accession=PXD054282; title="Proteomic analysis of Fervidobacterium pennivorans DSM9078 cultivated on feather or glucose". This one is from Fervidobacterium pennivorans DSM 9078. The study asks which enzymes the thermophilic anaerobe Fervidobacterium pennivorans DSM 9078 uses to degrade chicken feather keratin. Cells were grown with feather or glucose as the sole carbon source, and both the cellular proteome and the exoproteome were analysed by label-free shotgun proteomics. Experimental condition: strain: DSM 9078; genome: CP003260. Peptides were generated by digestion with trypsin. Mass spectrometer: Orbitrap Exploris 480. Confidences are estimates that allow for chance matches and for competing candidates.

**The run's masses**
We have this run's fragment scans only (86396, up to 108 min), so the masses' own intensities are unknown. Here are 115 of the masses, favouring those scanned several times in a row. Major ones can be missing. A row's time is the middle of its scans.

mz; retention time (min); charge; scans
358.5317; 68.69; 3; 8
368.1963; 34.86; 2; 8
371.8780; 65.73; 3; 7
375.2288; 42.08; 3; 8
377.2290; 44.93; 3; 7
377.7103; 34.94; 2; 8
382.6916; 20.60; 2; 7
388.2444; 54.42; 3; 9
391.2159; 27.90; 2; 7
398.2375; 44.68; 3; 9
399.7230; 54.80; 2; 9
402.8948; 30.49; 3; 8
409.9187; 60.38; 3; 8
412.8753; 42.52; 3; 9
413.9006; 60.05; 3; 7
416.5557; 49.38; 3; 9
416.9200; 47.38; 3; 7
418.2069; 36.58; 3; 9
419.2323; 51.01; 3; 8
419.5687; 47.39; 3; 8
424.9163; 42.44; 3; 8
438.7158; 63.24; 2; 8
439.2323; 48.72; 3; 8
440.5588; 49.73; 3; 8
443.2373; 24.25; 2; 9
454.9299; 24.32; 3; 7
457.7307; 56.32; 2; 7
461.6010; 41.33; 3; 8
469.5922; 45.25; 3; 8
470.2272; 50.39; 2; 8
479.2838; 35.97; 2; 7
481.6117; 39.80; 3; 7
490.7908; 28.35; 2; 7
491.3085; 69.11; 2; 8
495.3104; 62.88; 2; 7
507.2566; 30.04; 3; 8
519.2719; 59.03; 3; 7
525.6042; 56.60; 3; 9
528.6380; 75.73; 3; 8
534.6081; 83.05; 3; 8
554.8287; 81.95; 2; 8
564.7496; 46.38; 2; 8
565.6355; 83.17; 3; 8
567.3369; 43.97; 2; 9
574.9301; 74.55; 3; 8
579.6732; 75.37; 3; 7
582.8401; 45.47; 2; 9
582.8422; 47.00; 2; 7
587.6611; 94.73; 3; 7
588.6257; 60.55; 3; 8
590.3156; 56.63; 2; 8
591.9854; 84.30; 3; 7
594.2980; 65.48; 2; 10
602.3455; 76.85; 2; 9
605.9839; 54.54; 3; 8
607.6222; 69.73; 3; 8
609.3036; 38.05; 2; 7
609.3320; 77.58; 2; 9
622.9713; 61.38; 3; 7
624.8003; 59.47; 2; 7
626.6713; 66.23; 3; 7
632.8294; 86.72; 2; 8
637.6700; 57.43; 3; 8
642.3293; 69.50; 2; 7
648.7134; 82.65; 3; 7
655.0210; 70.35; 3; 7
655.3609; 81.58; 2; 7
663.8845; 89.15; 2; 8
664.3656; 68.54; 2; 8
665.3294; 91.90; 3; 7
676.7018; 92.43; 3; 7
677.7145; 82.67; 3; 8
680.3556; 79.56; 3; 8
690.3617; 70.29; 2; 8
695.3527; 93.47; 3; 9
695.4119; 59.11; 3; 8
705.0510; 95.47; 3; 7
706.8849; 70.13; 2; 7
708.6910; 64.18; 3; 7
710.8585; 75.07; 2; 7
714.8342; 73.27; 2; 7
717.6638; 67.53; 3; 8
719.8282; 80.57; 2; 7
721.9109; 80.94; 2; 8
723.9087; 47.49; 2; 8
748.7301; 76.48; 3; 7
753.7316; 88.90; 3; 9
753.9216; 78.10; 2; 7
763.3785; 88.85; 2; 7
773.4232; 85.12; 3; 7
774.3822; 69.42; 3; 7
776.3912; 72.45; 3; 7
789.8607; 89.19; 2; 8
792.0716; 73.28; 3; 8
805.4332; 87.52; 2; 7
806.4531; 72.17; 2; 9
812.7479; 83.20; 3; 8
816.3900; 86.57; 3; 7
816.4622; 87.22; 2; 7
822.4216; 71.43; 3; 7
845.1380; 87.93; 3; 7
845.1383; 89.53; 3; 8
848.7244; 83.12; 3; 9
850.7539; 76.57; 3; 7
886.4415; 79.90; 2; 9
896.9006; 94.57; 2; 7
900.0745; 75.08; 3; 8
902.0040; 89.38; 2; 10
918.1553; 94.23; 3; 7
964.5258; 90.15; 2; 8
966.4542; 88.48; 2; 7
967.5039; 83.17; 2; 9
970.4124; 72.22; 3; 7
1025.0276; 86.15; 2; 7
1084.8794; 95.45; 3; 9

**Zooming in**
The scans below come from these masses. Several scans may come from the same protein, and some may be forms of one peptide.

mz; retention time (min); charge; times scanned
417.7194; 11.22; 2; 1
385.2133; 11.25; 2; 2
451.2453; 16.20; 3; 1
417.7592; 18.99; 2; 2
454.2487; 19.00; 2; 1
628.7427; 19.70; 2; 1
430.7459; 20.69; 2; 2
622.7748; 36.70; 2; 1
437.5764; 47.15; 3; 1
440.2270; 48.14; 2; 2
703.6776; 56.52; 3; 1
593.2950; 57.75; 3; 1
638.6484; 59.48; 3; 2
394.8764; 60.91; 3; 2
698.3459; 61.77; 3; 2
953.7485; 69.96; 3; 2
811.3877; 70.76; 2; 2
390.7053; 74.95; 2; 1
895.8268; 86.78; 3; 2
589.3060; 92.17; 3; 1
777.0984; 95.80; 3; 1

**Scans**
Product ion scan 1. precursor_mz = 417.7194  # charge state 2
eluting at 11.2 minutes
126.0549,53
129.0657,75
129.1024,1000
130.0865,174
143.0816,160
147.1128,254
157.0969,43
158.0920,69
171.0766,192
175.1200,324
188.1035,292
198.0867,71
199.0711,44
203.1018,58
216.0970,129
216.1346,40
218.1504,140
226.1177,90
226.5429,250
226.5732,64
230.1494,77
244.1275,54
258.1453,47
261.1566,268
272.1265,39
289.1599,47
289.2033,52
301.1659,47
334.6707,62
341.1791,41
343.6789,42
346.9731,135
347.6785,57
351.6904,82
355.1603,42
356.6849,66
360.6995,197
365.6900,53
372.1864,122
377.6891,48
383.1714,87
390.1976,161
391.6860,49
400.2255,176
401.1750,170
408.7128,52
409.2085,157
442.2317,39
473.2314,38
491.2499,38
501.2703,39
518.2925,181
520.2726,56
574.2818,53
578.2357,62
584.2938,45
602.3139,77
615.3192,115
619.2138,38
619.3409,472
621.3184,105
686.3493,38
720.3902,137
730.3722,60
ID: NTTKENK, probability 99%
Fragment annotation:
129.1024	y1-18
130.0865	y1-17
147.1128	y1
188.1035	a2
198.0867	b2-18
199.0711	b2-17
203.1018	internal-TT
216.0970	b2
230.1494	internal-TK
244.1275	y2-17
258.1453	internal-KE
261.1566	y2
301.1659	y5-18(2+)
351.6904	y6-18(2+)
360.6995	y6(2+)
372.1864	y3-18
390.1976	y3
408.7128	p-18(2+)
409.2085	p-17(2+)
501.2703	y4-17
518.2925	y4
574.2818	b5
602.3139	y5-17
619.3409	y5
720.3902	y6

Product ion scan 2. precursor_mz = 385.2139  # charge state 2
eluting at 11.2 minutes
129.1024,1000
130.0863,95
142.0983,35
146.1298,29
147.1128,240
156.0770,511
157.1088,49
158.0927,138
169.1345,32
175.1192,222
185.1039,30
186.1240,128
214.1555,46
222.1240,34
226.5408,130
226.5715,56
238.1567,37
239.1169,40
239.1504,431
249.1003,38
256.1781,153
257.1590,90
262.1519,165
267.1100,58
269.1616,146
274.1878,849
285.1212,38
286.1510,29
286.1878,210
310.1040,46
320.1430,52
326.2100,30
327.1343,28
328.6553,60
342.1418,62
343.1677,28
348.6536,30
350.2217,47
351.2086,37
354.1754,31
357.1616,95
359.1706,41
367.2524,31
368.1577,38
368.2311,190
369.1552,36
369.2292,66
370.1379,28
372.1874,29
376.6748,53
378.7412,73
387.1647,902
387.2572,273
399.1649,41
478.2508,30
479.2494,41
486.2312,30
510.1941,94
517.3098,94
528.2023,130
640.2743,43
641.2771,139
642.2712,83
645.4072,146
ID: unidentified

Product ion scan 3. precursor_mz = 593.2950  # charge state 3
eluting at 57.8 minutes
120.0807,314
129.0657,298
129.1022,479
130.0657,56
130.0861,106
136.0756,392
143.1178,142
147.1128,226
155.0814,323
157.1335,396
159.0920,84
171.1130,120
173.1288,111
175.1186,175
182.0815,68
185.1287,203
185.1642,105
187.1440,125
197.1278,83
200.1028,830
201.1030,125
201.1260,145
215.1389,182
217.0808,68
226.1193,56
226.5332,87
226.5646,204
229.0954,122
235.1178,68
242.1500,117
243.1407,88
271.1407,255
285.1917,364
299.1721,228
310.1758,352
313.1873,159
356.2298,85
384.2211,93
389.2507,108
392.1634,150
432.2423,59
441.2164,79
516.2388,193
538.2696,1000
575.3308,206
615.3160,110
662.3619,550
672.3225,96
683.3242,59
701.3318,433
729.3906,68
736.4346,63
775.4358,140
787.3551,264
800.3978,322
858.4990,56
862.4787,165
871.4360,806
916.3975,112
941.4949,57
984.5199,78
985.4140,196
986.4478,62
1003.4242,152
ID: RETEVGDESISWTIR, probability 99%
Fragment annotation:
159.0920	imm(W)
175.1186	y1
389.2507	y3
516.2388	b4
575.3308	y4
615.3160	b5
662.3619	y5
672.3225	b6
775.4358	y6
787.3551	b7
862.4787	y7
916.3975	b8
985.4140	b9-18
1003.4242	b9

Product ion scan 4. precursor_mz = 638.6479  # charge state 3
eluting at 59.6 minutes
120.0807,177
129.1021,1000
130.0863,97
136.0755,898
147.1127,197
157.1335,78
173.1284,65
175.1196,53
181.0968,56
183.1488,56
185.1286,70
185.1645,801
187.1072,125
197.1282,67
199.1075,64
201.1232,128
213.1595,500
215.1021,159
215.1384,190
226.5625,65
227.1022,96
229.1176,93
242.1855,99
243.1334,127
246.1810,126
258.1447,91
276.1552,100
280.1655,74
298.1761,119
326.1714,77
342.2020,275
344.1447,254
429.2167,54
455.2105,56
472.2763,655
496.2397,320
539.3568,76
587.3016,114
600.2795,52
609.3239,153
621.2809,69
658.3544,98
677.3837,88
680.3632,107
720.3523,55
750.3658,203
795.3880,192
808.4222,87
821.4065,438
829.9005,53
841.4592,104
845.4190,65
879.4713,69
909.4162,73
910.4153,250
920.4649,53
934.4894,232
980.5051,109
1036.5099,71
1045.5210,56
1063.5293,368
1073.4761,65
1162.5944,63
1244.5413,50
ID: KIPTVMGNYDDAIGYEK, probability 99%
Fragment annotation:
129.1021	y1-18
130.0863	y1-17
136.0755	imm(Y)
147.1127	y1
242.1855	b2
258.1447	y2-18
276.1552	y2
280.1655	internal-PTV-18
298.1761	internal-PTV
429.2167	internal-PTVM
496.2397	y4
539.3568	b5
600.2795	internal-PTVMGN
609.3239	y5
680.3632	y6
795.3880	y7
841.4592	b8
910.4153	y8
1073.4761	y9
1244.5413	y11

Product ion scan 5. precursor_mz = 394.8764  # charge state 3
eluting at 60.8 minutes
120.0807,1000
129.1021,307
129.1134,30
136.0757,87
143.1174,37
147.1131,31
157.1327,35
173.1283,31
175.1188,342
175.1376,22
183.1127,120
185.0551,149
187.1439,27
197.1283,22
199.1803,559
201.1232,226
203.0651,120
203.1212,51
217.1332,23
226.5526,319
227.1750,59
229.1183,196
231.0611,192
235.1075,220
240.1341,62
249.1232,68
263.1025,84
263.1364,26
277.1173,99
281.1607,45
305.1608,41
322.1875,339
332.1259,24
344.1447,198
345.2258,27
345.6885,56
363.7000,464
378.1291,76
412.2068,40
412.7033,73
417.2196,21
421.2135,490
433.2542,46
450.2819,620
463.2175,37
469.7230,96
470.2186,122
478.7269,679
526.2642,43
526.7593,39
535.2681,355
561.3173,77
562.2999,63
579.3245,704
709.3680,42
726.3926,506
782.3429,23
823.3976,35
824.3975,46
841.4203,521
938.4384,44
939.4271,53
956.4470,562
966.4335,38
ID: LLDDFEKFR, probability 99%
Fragment annotation:
120.0807	imm(F)
129.1134	imm(R)
175.1188	y1
199.1803	a2
201.1232	internal-LD-28
203.0651	internal-DD-28
217.1332	y3-17(2+)
227.1750	b2
229.1183	internal-LD
231.0611	internal-DD
235.1075	internal-DF-28
249.1232	internal-FE-28
263.1025	internal-DF
277.1173	internal-FE
281.1607	y4-18(2+)
305.1608	y2-17
322.1875	y2
344.1447	internal-LDD
363.7000	y5(2+)
378.1291	internal-DDF
412.2068	y6-18(2+)
412.7033	y6-17(2+)
421.2135	y6(2+)
433.2542	y3-17
450.2819	y3
469.7230	y7-18(2+)
470.2186	y7-17(2+)
478.7269	y7(2+)
526.2642	y8-18(2+)
526.7593	y8-17(2+)
535.2681	y8(2+)
561.3173	y4-18
562.2999	y4-17
579.3245	y4
709.3680	y5-17
726.3926	y5
824.3975	y6-17
841.4203	y6
938.4384	y7-18
939.4271	y7-17
956.4470	y7

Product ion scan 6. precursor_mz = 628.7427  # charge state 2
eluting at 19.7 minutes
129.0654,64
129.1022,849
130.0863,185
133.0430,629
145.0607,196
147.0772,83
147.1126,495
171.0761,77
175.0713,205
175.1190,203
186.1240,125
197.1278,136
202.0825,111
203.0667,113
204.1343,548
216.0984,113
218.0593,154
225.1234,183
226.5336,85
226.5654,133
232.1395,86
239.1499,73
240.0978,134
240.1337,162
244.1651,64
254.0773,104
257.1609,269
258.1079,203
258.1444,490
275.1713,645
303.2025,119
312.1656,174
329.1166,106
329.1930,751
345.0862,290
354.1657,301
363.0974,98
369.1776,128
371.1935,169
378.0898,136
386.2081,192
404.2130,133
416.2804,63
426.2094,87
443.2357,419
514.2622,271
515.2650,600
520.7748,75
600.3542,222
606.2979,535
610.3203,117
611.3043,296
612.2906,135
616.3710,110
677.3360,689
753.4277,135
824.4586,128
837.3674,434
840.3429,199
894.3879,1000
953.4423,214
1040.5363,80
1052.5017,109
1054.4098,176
ID: DSC(+57.02)GC(+57.02)AYNPGR, probability 99%
Fragment annotation:
133.0430	imm(C(cam))
175.0713	a2
175.1190	y1
203.0667	b2
232.1395	y2
312.1656	y3-17
329.1930	y3
345.0862	b3-18
363.0974	b3
378.0898	internal-C(+57.02)GC(+57.02)
426.2094	y4-17
443.2357	y4
606.2979	y5
677.3360	y6
837.3674	y7
894.3879	y8
1054.4098	y9
Looks chimeric with: SGASEAHAELVGK, 2+, precursor 628.32. Ions: b2 145.0607, y1 147.1126, y2 204.1343, b3 216.0984, y3 303.2025, y7 753.4277, y8 824.4586, b9 840.3429, y10 1040.5363, b11 1052.5017

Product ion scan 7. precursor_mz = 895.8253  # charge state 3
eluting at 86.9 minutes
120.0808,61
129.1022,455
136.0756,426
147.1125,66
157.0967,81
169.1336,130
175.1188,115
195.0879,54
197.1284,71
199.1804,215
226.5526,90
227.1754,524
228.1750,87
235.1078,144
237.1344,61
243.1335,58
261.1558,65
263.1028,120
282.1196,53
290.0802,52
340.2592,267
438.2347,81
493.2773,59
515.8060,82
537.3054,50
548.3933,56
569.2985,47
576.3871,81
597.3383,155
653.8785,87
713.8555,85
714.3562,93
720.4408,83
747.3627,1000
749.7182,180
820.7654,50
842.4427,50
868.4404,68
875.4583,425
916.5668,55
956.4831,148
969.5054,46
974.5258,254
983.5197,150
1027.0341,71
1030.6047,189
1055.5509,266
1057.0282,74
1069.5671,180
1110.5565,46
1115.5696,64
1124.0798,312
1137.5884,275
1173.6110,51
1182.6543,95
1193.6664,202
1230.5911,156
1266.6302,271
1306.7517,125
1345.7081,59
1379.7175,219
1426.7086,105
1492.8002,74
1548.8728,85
ID: ILLVHGSPVNYLLEYVKPSTSAER, probability 99%
Fragment annotation:
136.0756	imm(Y)
169.1336	internal-PV-28
175.1188	y1
195.0879	internal-HG
197.1284	internal-PV
199.1804	a2
227.1754	b2
237.1344	internal-VH
243.1335	internal-LE
282.1196	internal-HGS
340.2592	b3
438.2347	y8(2+)
515.8060	b10(2+)
548.3933	a5
569.2985	y10(2+)
576.3871	b5
597.3383	b11(2+)
653.8785	b12(2+)
720.4408	b7
747.3627	y7
875.4583	y8
916.5668	b9
974.5258	y9
983.5197	y17(2+)
1027.0341	y18(2+)
1030.6047	b10
1055.5509	y19(2+)
1115.5696	y20-17(2+)
1124.0798	y20(2+)
1137.5884	y10
1173.6110	y21(2+)
1182.6543	b22-18(2+)
1193.6664	b11
1266.6302	y11
1306.7517	b12
1379.7175	y12
1492.8002	y13
1548.8728	b14
Looks chimeric with: GVEC(+57.02)YIINTGFYLNK, 2+, precursor 895.94. Ions: y1 147.1125, b2 157.0967, y2 261.1558, y4 537.3054, y7 842.4427, y8 956.4831, y9 1069.5671, y11 1345.7081

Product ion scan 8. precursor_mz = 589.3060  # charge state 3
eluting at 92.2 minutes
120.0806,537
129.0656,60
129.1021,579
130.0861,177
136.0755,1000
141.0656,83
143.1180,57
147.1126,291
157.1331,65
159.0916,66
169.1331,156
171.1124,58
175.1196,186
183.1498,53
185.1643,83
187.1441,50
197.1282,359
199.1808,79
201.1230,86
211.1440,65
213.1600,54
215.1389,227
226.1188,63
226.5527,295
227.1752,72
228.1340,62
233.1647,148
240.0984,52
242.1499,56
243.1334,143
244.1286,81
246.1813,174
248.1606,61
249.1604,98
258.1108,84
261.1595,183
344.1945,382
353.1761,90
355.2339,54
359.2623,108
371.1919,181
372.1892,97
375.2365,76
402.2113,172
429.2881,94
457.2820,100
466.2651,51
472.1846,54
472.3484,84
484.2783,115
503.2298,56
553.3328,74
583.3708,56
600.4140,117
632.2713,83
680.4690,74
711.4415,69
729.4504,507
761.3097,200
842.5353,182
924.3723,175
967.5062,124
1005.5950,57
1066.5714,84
ID: not identified

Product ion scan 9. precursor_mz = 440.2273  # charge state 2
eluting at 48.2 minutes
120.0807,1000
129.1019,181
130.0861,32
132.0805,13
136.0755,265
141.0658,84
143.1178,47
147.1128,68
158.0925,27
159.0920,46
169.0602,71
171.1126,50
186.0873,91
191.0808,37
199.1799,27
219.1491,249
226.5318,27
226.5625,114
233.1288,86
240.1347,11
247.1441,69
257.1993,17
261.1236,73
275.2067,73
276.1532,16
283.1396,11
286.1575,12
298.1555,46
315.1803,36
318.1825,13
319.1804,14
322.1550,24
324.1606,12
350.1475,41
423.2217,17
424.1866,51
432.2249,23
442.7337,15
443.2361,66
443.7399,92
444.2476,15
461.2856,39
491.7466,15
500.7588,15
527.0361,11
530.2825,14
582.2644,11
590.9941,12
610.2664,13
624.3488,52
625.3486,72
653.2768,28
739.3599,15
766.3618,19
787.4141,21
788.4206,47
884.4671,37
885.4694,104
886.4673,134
Compared with scan 5, this peptide measures about 303.17 Da lighter. Moved by the same mass: that scan's y3 to 147.1128 (y1 here), y4 to 276.1532 (y2 here), y5 to 423.2217 (y3 here), y7 to 653.2768 (y5 here).
ID: LLDDFEK, probability 80%
Fragment annotation:
120.0807	imm(F)
129.1019	y1-18
130.0861	y1-17
147.1128	y1
199.1799	a2
276.1532	y2
423.2217	y3
653.2768	y5
766.3618	y6
Looks chimeric with: FVANPYYWKK, 3+, precursor 439.23. Ions: b2 247.1441, y2 275.2067, b3 318.1825, b4 432.2249, y3 461.2856, y4 624.3488, y5 787.4141, y6 884.4671

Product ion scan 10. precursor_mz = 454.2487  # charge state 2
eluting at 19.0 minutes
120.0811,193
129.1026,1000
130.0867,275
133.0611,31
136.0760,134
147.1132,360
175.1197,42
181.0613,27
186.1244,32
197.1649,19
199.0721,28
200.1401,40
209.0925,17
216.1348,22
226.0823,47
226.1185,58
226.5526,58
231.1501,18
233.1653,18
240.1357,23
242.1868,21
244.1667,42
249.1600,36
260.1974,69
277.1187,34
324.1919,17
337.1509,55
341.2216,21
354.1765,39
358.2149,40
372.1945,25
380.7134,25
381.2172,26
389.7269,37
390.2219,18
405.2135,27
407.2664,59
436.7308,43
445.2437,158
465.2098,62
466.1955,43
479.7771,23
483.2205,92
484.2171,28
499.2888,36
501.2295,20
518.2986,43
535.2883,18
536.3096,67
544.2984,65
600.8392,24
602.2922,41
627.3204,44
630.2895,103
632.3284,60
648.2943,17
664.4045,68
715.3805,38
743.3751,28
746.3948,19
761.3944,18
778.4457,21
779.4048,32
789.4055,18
ID: ENKEFLK, probability 99%
Fragment annotation:
120.0811	imm(F)
129.1026	y1-18
130.0867	y1-17
147.1132	y1
226.0823	b2-18
242.1868	y2-18
260.1974	y2
277.1187	internal-EF
324.1919	y5-17(2+)
354.1765	b3-18
381.2172	y6-17(2+)
389.7269	y6(2+)
405.2135	internal-KEF
407.2664	y3
445.2437	p-18(2+)
483.2205	b4-18
501.2295	b4
518.2986	y4-18
536.3096	y4
630.2895	b5-18
648.2943	b5
664.4045	y5
743.3751	b6-18
778.4457	y6

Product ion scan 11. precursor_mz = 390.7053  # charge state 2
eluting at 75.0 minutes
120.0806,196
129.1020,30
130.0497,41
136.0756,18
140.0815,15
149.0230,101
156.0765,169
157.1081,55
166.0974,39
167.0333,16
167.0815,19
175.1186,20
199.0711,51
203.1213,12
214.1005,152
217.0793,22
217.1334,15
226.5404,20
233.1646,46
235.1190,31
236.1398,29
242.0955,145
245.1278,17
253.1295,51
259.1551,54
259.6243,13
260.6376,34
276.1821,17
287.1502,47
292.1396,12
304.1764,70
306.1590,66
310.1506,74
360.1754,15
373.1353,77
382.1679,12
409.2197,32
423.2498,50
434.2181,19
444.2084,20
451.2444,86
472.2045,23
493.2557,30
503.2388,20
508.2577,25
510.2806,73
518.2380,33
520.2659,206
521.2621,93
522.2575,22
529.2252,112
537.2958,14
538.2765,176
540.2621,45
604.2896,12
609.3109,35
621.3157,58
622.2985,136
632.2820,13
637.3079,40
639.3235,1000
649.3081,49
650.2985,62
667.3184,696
ID: no peptide assigned

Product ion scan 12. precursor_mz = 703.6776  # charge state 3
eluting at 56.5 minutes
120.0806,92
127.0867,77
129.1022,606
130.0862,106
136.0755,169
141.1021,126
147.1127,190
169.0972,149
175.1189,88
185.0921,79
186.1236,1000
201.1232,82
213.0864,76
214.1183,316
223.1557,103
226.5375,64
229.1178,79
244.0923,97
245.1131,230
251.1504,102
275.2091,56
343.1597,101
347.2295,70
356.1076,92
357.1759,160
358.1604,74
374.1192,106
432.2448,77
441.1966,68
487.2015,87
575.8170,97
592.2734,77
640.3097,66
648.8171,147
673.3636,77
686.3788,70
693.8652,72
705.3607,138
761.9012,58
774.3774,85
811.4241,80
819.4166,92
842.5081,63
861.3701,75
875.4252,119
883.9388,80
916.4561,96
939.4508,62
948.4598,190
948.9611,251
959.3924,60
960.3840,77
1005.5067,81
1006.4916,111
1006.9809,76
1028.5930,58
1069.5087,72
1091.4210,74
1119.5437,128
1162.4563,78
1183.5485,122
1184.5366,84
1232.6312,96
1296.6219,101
ID: NVEEDIIINGHTHLM(+15.99)MAR, probability 55%; NVEEDIIINGHTHLMM(+15.99)AR, probability 40%
The fragments leave the site open.
Fragment annotation, taking the likeliest candidate:
175.1189	y1
186.1236	a2
214.1183	b2
343.1597	b3
356.1076	internal-EED-18
358.1604	internal-VEE
374.1192	internal-EED
487.2015	internal-EEDI
592.2734	y10(2+)
640.3097	y11-17(2+)
648.8171	y11(2+)
673.3636	y12-64(2+)
705.3607	y12(2+)
761.9012	y13(2+)
774.3774	y6
811.4241	y7-64
819.4166	y14(2+)
875.4252	y7
883.9388	y15(2+)
916.4561	y16-64(2+)
939.4508	y16-18(2+)
948.4598	y16(2+)
948.9611	y16(2+) isotope
1005.5067	y9-64
1069.5087	y9
1119.5437	y10-64
1183.5485	y10
1232.6312	y11-64
1296.6219	y11

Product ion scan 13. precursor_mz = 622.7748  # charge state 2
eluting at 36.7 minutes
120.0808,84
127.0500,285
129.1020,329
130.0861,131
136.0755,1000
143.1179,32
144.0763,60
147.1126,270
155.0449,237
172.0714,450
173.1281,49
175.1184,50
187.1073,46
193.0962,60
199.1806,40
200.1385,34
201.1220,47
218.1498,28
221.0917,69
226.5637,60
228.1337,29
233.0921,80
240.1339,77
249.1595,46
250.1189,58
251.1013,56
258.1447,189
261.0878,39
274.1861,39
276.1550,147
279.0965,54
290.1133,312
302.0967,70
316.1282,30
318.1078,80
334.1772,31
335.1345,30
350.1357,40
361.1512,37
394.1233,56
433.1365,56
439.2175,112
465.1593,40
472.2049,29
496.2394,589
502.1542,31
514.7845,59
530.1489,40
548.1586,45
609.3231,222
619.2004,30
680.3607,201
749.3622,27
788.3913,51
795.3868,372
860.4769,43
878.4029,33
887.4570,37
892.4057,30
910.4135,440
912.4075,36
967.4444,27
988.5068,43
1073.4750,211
Against scan 4, this peptide measures about 669.39 Da lighter. Recurring here: scan 4's y1, y2, y4, y5, y6, y7, y8 and y9. Shifted by that mass: that scan's b8 to 172.0714 (b2 here).
ID: GNYDDAIGYEK, probability 99%
Fragment annotation:
129.1020	y1-18
130.0861	y1-17
136.0755	imm(Y)
144.0763	a2
147.1126	y1
155.0449	b2-17
172.0714	b2
193.0962	internal-GY-28
221.0917	internal-GY
251.1013	internal-YD-28
258.1447	y2-18
276.1550	y2
279.0965	internal-YD
302.0967	internal-DDA
318.1078	b3-17
334.1772	internal-IGY
335.1345	b3
350.1357	internal-GYE
394.1233	internal-YDD
433.1365	b4-17
439.2175	y3
465.1593	internal-YDDA
496.2394	y4
548.1586	b5-17
609.3231	y5
619.2004	b6-17
680.3607	y6
795.3868	y7
892.4057	y8-18
910.4135	y8
1073.4750	y9

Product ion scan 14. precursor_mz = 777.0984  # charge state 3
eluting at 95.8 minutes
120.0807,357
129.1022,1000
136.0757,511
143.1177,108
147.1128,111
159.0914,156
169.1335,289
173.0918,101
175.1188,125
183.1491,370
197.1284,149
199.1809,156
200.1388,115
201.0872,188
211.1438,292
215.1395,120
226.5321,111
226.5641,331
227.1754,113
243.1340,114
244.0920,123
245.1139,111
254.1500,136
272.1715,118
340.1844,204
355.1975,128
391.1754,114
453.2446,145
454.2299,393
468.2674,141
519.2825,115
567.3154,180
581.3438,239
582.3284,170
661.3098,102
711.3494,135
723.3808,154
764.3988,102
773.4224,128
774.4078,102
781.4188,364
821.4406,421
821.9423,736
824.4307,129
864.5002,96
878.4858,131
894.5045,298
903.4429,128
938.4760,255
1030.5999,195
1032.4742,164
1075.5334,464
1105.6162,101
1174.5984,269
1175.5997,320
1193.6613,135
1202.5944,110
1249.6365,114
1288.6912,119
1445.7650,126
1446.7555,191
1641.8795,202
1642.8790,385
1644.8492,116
Against scan 7, this peptide measures about 356.18 Da lighter. The peaks in common include scan 7's b2, b10 and b11. Moved by the same mass: that scan's y7 to 391.1754 (y4 here), y8 to 519.2825 (y5 here), y10 to 781.4188 (y7 here).
ID: ILLVHGSPVNYLLEYVKPSTS, probability 65%
Fragment annotation:
136.0757	imm(Y)
199.1809	a2
227.1754	b2
391.1754	y4
519.2825	y5
781.4188	y7
1030.5999	b10
1193.6613	b11

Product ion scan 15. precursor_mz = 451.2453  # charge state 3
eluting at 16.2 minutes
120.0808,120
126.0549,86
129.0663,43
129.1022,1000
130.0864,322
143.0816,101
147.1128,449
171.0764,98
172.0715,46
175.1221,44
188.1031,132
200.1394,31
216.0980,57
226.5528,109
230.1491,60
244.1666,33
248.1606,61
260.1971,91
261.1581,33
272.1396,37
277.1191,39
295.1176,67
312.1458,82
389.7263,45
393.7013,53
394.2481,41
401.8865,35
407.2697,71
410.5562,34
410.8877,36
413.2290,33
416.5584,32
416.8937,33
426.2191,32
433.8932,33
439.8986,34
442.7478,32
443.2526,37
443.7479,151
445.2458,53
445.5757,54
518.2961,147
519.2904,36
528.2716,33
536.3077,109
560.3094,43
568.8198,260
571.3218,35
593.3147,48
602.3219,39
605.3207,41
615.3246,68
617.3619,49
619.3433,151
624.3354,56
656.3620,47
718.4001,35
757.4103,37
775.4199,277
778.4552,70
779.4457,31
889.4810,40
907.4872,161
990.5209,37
Compared with scan 10, this peptide measures about 444.23 Da heavier. The peaks in common include that scan's y1, y2, y3, y4 and y6(2+).
ID: NTTKENKEFLK, probability 99%
Fragment annotation:
120.0808	imm(F)
129.1022	y1-18
130.0864	y1-17
147.1128	y1
188.1031	a2
216.0980	b2
230.1491	internal-TK
260.1971	y2
261.1581	internal-FL
277.1191	internal-EF
389.7263	y6(2+)
407.2697	y3
413.2290	y10(3+)
445.2458	b4
518.2961	y8(2+)
536.3077	y4
560.3094	y9-17(2+)
568.8198	y9(2+)
619.3433	y10(2+)
889.4810	y7-18
907.4872	y7

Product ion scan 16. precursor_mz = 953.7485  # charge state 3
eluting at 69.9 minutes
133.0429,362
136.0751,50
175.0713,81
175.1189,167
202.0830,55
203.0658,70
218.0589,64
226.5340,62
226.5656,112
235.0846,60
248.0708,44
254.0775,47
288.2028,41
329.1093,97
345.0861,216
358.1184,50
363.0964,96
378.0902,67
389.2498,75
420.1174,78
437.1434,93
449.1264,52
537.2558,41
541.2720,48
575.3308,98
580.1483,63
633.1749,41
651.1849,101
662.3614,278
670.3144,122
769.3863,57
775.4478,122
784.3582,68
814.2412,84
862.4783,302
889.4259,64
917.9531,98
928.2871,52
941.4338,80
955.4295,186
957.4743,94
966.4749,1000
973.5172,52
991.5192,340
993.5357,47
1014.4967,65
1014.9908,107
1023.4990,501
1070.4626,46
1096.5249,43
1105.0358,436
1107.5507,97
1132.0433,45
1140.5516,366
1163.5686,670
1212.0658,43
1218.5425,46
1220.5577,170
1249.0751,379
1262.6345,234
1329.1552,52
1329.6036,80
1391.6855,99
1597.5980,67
Against scan 3, this peptide measures about 1081.36 Da heavier. The peaks in common include that scan's y1, y3, y4, y5, y6 and y7. Shifted by that mass: scan 3's b4 to 1597.5980 (b14 here).
ID: DSC(+57.02)GC(+57.02)AYNPGRETEVGDESISWTIR, probability 99%
Fragment annotation:
133.0429	imm(C(cam))
136.0751	imm(Y)
175.0713	a2
175.1189	y1
203.0658	b2
218.0589	internal-C(+57.02)G
248.0708	internal-SC(+57.02)
288.2028	y2
345.0861	b3-18
363.0964	b3
378.0902	internal-C(+57.02)GC(+57.02)
389.2498	y3
420.1174	b4
449.1264	internal-C(+57.02)GC(+57.02)A
541.2720	internal-PGRET
575.3308	y4
580.1483	b5
633.1749	b6-18
651.1849	b6
662.3614	y5
670.3144	internal-PGRETE
775.4478	y6
814.2412	b7
862.4783	y7
917.9531	y16(2+)
928.2871	b8
957.4743	y17-18(2+)
966.4749	y17(2+)
973.5172	y8-18
991.5192	y8
1014.4967	y18-18(2+)
1014.9908	y18-17(2+)
1023.4990	y18(2+)
1096.5249	y19-17(2+)
1105.0358	y19(2+)
1132.0433	y20-17(2+)
1140.5516	y20(2+)
1163.5686	y10
1220.5577	y21(2+)
1249.0751	y22(2+)
1262.6345	y11
1391.6855	y12
1597.5980	b14

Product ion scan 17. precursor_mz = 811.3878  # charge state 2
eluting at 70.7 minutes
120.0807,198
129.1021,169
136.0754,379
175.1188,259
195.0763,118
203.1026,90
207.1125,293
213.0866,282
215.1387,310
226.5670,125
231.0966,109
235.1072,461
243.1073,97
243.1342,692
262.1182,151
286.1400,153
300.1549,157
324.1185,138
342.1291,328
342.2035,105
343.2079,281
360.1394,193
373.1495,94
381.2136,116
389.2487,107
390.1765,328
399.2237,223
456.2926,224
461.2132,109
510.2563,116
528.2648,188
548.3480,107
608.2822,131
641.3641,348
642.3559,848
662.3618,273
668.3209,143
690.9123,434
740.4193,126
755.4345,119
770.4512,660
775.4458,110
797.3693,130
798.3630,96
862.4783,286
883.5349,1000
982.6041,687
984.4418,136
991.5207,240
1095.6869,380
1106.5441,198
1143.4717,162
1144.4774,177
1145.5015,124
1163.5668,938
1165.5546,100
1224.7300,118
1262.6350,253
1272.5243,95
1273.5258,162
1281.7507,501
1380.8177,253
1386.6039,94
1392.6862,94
Against scan 3, this peptide measures about 156.10 Da lighter. Recurring here: scan 3's y1, y3, y5, y6 and y7. Moved by the same mass: that scan's b4 to 360.1394 (b3 here).
ID: ETEVGDESISWTIR, probability 99%
Fragment annotation:
175.1188	y1
203.1026	a2
213.0866	b2-18
231.0966	b2
286.1400	internal-EVG
342.1291	b3-18
360.1394	b3
389.2487	y3
662.3618	y5
775.4458	y6
862.4783	y7
991.5207	y8
1106.5441	y9
1163.5668	y10
1262.6350	y11
Looks chimeric with: YALEC(+57.02)WETGESFK, 2+, precursor 810.36. Ions: b2 235.1072, y3 381.2136, y4 510.2563, y6 668.3209, y7 797.3693, y9 1143.4717, y10 1272.5243

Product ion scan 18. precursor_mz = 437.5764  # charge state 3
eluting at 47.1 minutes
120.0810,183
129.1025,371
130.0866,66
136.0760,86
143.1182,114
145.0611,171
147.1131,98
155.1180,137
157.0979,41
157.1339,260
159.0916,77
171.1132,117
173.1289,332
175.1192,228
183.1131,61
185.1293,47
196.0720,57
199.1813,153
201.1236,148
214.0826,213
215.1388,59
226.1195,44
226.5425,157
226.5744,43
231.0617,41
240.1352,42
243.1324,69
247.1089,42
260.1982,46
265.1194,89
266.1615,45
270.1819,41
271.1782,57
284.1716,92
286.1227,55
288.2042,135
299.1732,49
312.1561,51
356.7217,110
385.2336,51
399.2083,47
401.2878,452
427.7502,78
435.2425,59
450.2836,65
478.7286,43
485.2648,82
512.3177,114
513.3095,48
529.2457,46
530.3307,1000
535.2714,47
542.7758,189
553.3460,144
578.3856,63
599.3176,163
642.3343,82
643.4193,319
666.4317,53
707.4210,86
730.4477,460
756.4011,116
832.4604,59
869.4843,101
Relative to scan 5, the neutral mass is about 128.10 Da heavier. Moved by the same mass, divided by the ion's charge: scan 5's y2 to 450.2836 (y3 here), y4 to 707.4210 (y5 here), y5(2+) to 427.7502 (y6(2+) here), y6(2+) to 485.2648 (y7(2+) here), y7(2+) to 542.7758 (y8(2+) here).
ID: LLDDFEKFRK, probability 90%
Fragment annotation:
120.0810	imm(F)
129.1025	y1-18
130.0866	y1-17
147.1131	y1
199.1813	a2
427.7502	y6(2+)
450.2836	y3
485.2648	y7(2+)
542.7758	y8(2+)
599.3176	y9(2+)
707.4210	y5
Looks chimeric with: DKPGMLIGVLHK, 3+, precursor 436.59. Ions: y2 284.1716, b5 529.2457, y5 553.3460, b6 642.3343, y6 666.4317

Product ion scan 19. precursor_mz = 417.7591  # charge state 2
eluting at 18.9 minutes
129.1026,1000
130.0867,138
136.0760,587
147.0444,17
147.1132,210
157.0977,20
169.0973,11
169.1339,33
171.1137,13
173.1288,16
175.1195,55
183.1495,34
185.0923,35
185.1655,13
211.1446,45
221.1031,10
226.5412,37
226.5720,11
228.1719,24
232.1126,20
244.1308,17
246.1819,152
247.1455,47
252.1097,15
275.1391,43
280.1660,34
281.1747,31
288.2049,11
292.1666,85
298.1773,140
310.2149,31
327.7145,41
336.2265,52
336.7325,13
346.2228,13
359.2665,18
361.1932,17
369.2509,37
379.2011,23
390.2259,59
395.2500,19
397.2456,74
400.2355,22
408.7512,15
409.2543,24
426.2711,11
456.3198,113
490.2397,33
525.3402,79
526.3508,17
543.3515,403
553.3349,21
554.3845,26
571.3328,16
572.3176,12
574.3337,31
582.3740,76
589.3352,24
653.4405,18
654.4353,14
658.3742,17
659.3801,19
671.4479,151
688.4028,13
ID: YKSPIVK, probability 99%
Fragment annotation:
129.1026	y1-18
130.0867	y1-17
136.0760	imm(Y)
147.1132	y1
157.0977	internal-SP-28
183.1495	internal-PI-28
185.0923	internal-SP
211.1446	internal-PI
228.1719	y2-18
246.1819	y2
275.1391	b2-17
280.1660	internal-SPI-18
292.1666	b2
298.1773	internal-SPI
310.2149	internal-PIV
327.7145	y6-17(2+)
336.2265	y6(2+)
359.2665	y3
379.2011	b3
397.2456	internal-SPIV
408.7512	p-18(2+)
426.2711	internal-KSPI
456.3198	y4
525.3402	y5-18
543.3515	y5
589.3352	b5
653.4405	y6-18
671.4479	y6
688.4028	b6

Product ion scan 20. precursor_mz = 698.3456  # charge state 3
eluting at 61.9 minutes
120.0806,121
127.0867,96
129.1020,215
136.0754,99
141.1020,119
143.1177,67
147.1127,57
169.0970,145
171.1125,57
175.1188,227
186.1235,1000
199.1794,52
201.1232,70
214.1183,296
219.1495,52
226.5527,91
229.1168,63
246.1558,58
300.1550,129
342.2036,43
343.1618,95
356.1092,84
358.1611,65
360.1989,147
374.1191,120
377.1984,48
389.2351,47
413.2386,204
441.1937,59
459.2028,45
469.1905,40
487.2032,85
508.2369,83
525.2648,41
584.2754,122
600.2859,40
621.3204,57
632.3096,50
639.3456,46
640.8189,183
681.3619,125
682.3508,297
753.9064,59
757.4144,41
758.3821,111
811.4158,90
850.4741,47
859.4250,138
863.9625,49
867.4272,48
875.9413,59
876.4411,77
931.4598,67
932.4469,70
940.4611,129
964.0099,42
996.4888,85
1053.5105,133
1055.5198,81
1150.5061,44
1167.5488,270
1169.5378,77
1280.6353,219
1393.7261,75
ID: NVEEDIIINGHTHLMMAR, probability 99%
Fragment annotation:
175.1188	y1
186.1235	a2
201.1232	internal-VE-28
214.1183	b2
229.1168	internal-VE
246.1558	y2
342.2036	internal-DII
343.1618	b3
356.1092	internal-EED-18
358.1611	internal-VEE
374.1191	internal-EED
377.1984	y3
487.2032	internal-EEDI
508.2369	y4
584.2754	y10(2+)
621.3204	y5
632.3096	y11-17(2+)
640.8189	y11(2+)
753.9064	y13(2+)
758.3821	y6
811.4158	y14(2+)
859.4250	y7
867.4272	y15-17(2+)
875.9413	y15(2+)
876.4411	y15(2+) isotope
931.4598	y16-18(2+)
940.4611	y16(2+)
996.4888	y8
1053.5105	y9
1167.5488	y10
1280.6353	y11
1393.7261	y12

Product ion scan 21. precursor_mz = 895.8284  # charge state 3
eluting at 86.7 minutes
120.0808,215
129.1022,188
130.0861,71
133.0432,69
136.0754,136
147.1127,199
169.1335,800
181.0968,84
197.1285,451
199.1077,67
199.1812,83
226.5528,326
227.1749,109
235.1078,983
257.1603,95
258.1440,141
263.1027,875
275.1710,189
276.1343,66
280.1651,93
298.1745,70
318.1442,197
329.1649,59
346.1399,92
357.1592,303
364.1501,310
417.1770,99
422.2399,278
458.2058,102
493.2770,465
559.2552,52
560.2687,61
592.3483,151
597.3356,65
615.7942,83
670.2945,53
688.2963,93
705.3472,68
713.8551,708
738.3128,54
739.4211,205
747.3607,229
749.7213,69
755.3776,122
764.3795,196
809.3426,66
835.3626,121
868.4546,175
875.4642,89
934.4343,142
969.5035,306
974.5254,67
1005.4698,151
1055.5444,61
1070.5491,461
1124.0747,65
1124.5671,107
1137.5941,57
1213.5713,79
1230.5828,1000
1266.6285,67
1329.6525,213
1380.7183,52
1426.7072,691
Same precursor as scan 7 and at about the same time. Recurring here: that scan's b11(2+), y7, y8, y9, y10, y11, y19(2+) and y20(2+).
ID: ILLVHGSPVNYLLEYVKPSTSAER, probability 90%
Fragment annotation:
136.0754	imm(Y)
199.1812	a2
227.1749	b2
597.3356	b11(2+)
747.3607	y7
875.4642	y8
974.5254	y9
1055.5444	y19(2+)
1124.0747	y20(2+)
1124.5671	y20(2+) isotope
1137.5941	y10
1266.6285	y11

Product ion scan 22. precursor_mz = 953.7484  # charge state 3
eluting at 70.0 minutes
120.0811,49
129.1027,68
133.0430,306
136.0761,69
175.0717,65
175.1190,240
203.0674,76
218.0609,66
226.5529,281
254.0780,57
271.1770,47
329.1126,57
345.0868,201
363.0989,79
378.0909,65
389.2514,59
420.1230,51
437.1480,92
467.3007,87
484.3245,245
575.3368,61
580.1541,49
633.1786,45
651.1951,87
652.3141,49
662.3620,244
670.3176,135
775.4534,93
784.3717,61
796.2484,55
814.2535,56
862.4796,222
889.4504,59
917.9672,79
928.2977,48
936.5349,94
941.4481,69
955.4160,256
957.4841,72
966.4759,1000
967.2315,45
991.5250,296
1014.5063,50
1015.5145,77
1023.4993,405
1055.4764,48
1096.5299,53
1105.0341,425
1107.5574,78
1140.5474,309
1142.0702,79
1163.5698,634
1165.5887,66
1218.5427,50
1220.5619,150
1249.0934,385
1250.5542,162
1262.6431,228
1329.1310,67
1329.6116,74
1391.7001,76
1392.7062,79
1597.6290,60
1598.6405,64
Same precursor as scan 16 and at about the same time. The peaks in common include scan 16's y12, y16(2+), y17(2+), y18(2+), y19(2+), y20(2+), y21(2+) and y22(2+).
ID: DSC(+57.02)GC(+57.02)AYNPGRETEVGDESISWTIR, probability 99%
Fragment annotation:
133.0430	imm(C(cam))
136.0761	imm(Y)
175.0717	a2
175.1190	y1
203.0674	b2
218.0609	internal-C(+57.02)G
271.1770	y2-17
345.0868	b3-18
363.0989	b3
378.0909	internal-C(+57.02)GC(+57.02)
389.2514	y3
420.1230	b4
575.3368	y4
580.1541	b5
633.1786	b6-18
651.1951	b6
662.3620	y5
670.3176	internal-PGRETE
775.4534	y6
796.2484	b7-18
814.2535	b7
862.4796	y7
889.4504	y15(2+)
917.9672	y16(2+)
928.2977	b8
957.4841	y17-18(2+)
966.4759	y17(2+)
991.5250	y8
1014.5063	y18-18(2+)
1023.4993	y18(2+)
1096.5299	y19-17(2+)
1105.0341	y19(2+)
1140.5474	y20(2+)
1163.5698	y10
1220.5619	y21(2+)
1249.0934	y22(2+)
1262.6431	y11
1391.7001	y12
1392.7062	y12 isotope
1597.6290	b14
1598.6405	b14 isotope

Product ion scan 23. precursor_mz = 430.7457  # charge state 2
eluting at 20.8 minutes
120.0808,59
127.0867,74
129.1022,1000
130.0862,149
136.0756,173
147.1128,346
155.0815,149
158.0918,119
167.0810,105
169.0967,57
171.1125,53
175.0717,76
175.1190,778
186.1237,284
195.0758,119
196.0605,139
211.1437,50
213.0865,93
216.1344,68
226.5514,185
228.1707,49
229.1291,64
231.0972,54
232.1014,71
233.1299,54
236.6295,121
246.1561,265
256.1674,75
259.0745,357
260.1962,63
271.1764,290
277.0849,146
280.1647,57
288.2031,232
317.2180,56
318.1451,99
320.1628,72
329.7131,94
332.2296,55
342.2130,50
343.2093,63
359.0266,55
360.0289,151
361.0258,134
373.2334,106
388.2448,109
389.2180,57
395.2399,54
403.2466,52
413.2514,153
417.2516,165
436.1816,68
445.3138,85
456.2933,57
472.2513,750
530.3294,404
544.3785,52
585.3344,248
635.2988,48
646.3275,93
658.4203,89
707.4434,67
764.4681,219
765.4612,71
ID: DSKIEIR, probability 99%
Fragment annotation:
158.0918	y1-17
175.0717	a2
175.1190	y1
271.1764	y2-17
288.2031	y2
329.7131	y5(2+)
373.2334	y6(2+)
417.2516	y3
530.3294	y4
658.4203	y5

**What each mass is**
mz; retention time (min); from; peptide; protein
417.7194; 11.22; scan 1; NTTKENK; Phosphoesterase (H9UA66)
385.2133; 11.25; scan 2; unlabelled; -
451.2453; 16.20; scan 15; NTTKENKEFLK; Phosphoesterase (H9UA66)
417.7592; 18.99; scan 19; YKSPIVK; PpiC domain-containing protein (H9U9L8)
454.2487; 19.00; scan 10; ENKEFLK; Phosphoesterase (H9UA66)
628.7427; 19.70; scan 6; DSC(+57.02)GC(+57.02)AYNPGR; Phosphoesterase (H9UA66)
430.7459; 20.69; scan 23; DSKIEIR; PpiC domain-containing protein (H9U9L8)
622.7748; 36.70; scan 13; GNYDDAIGYEK; Phosphoesterase (H9UA66)
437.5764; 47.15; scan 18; LLDDFEKFRK; PpiC domain-containing protein (H9U9L8)
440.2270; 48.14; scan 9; LLDDFEK (uncertain); PpiC domain-containing protein (H9U9L8), if the peptide is right
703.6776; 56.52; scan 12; NVEEDIIINGHTHLM(+15.99)MAR (site uncertain); Phosphoesterase (H9UA66)
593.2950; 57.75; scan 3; RETEVGDESISWTIR; Phosphoesterase (H9UA66)
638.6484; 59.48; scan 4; KIPTVMGNYDDAIGYEK; Phosphoesterase (H9UA66)
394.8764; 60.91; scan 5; LLDDFEKFR; PpiC domain-containing protein (H9U9L8)
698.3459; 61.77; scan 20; NVEEDIIINGHTHLMMAR; Phosphoesterase (H9UA66)
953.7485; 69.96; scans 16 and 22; DSC(+57.02)GC(+57.02)AYNPGRETEVGDESISWTIR; Phosphoesterase (H9UA66)
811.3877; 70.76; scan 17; ETEVGDESISWTIR; Phosphoesterase (H9UA66)
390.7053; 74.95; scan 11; unlabelled; -
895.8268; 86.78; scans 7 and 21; ILLVHGSPVNYLLEYVKPSTSAER; Phosphoesterase (H9UA66)
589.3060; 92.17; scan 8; unlabelled; -
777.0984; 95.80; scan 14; ILLVHGSPVNYLLEYVKPSTS (uncertain); Phosphoesterase (H9UA66), if the peptide is right

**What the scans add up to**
- Scans 1, 3, 4, 6, 7, 10, 12, 13, 15, 16, 17, 20, 21 and 22: 11 peptides of Phosphoesterase (Ferpe_0263, H9UA66). These scans cover residues 56-108, 123-146 and 153-170 of its 267 residues. Scan 14 may belong here too.
- Scans 5, 18, 19 and 23: 4 peptides of PpiC domain-containing protein (Ferpe_0049, H9U9L8). These scans cover residues 305-328 of its 328 residues. Scan 9 may belong here too.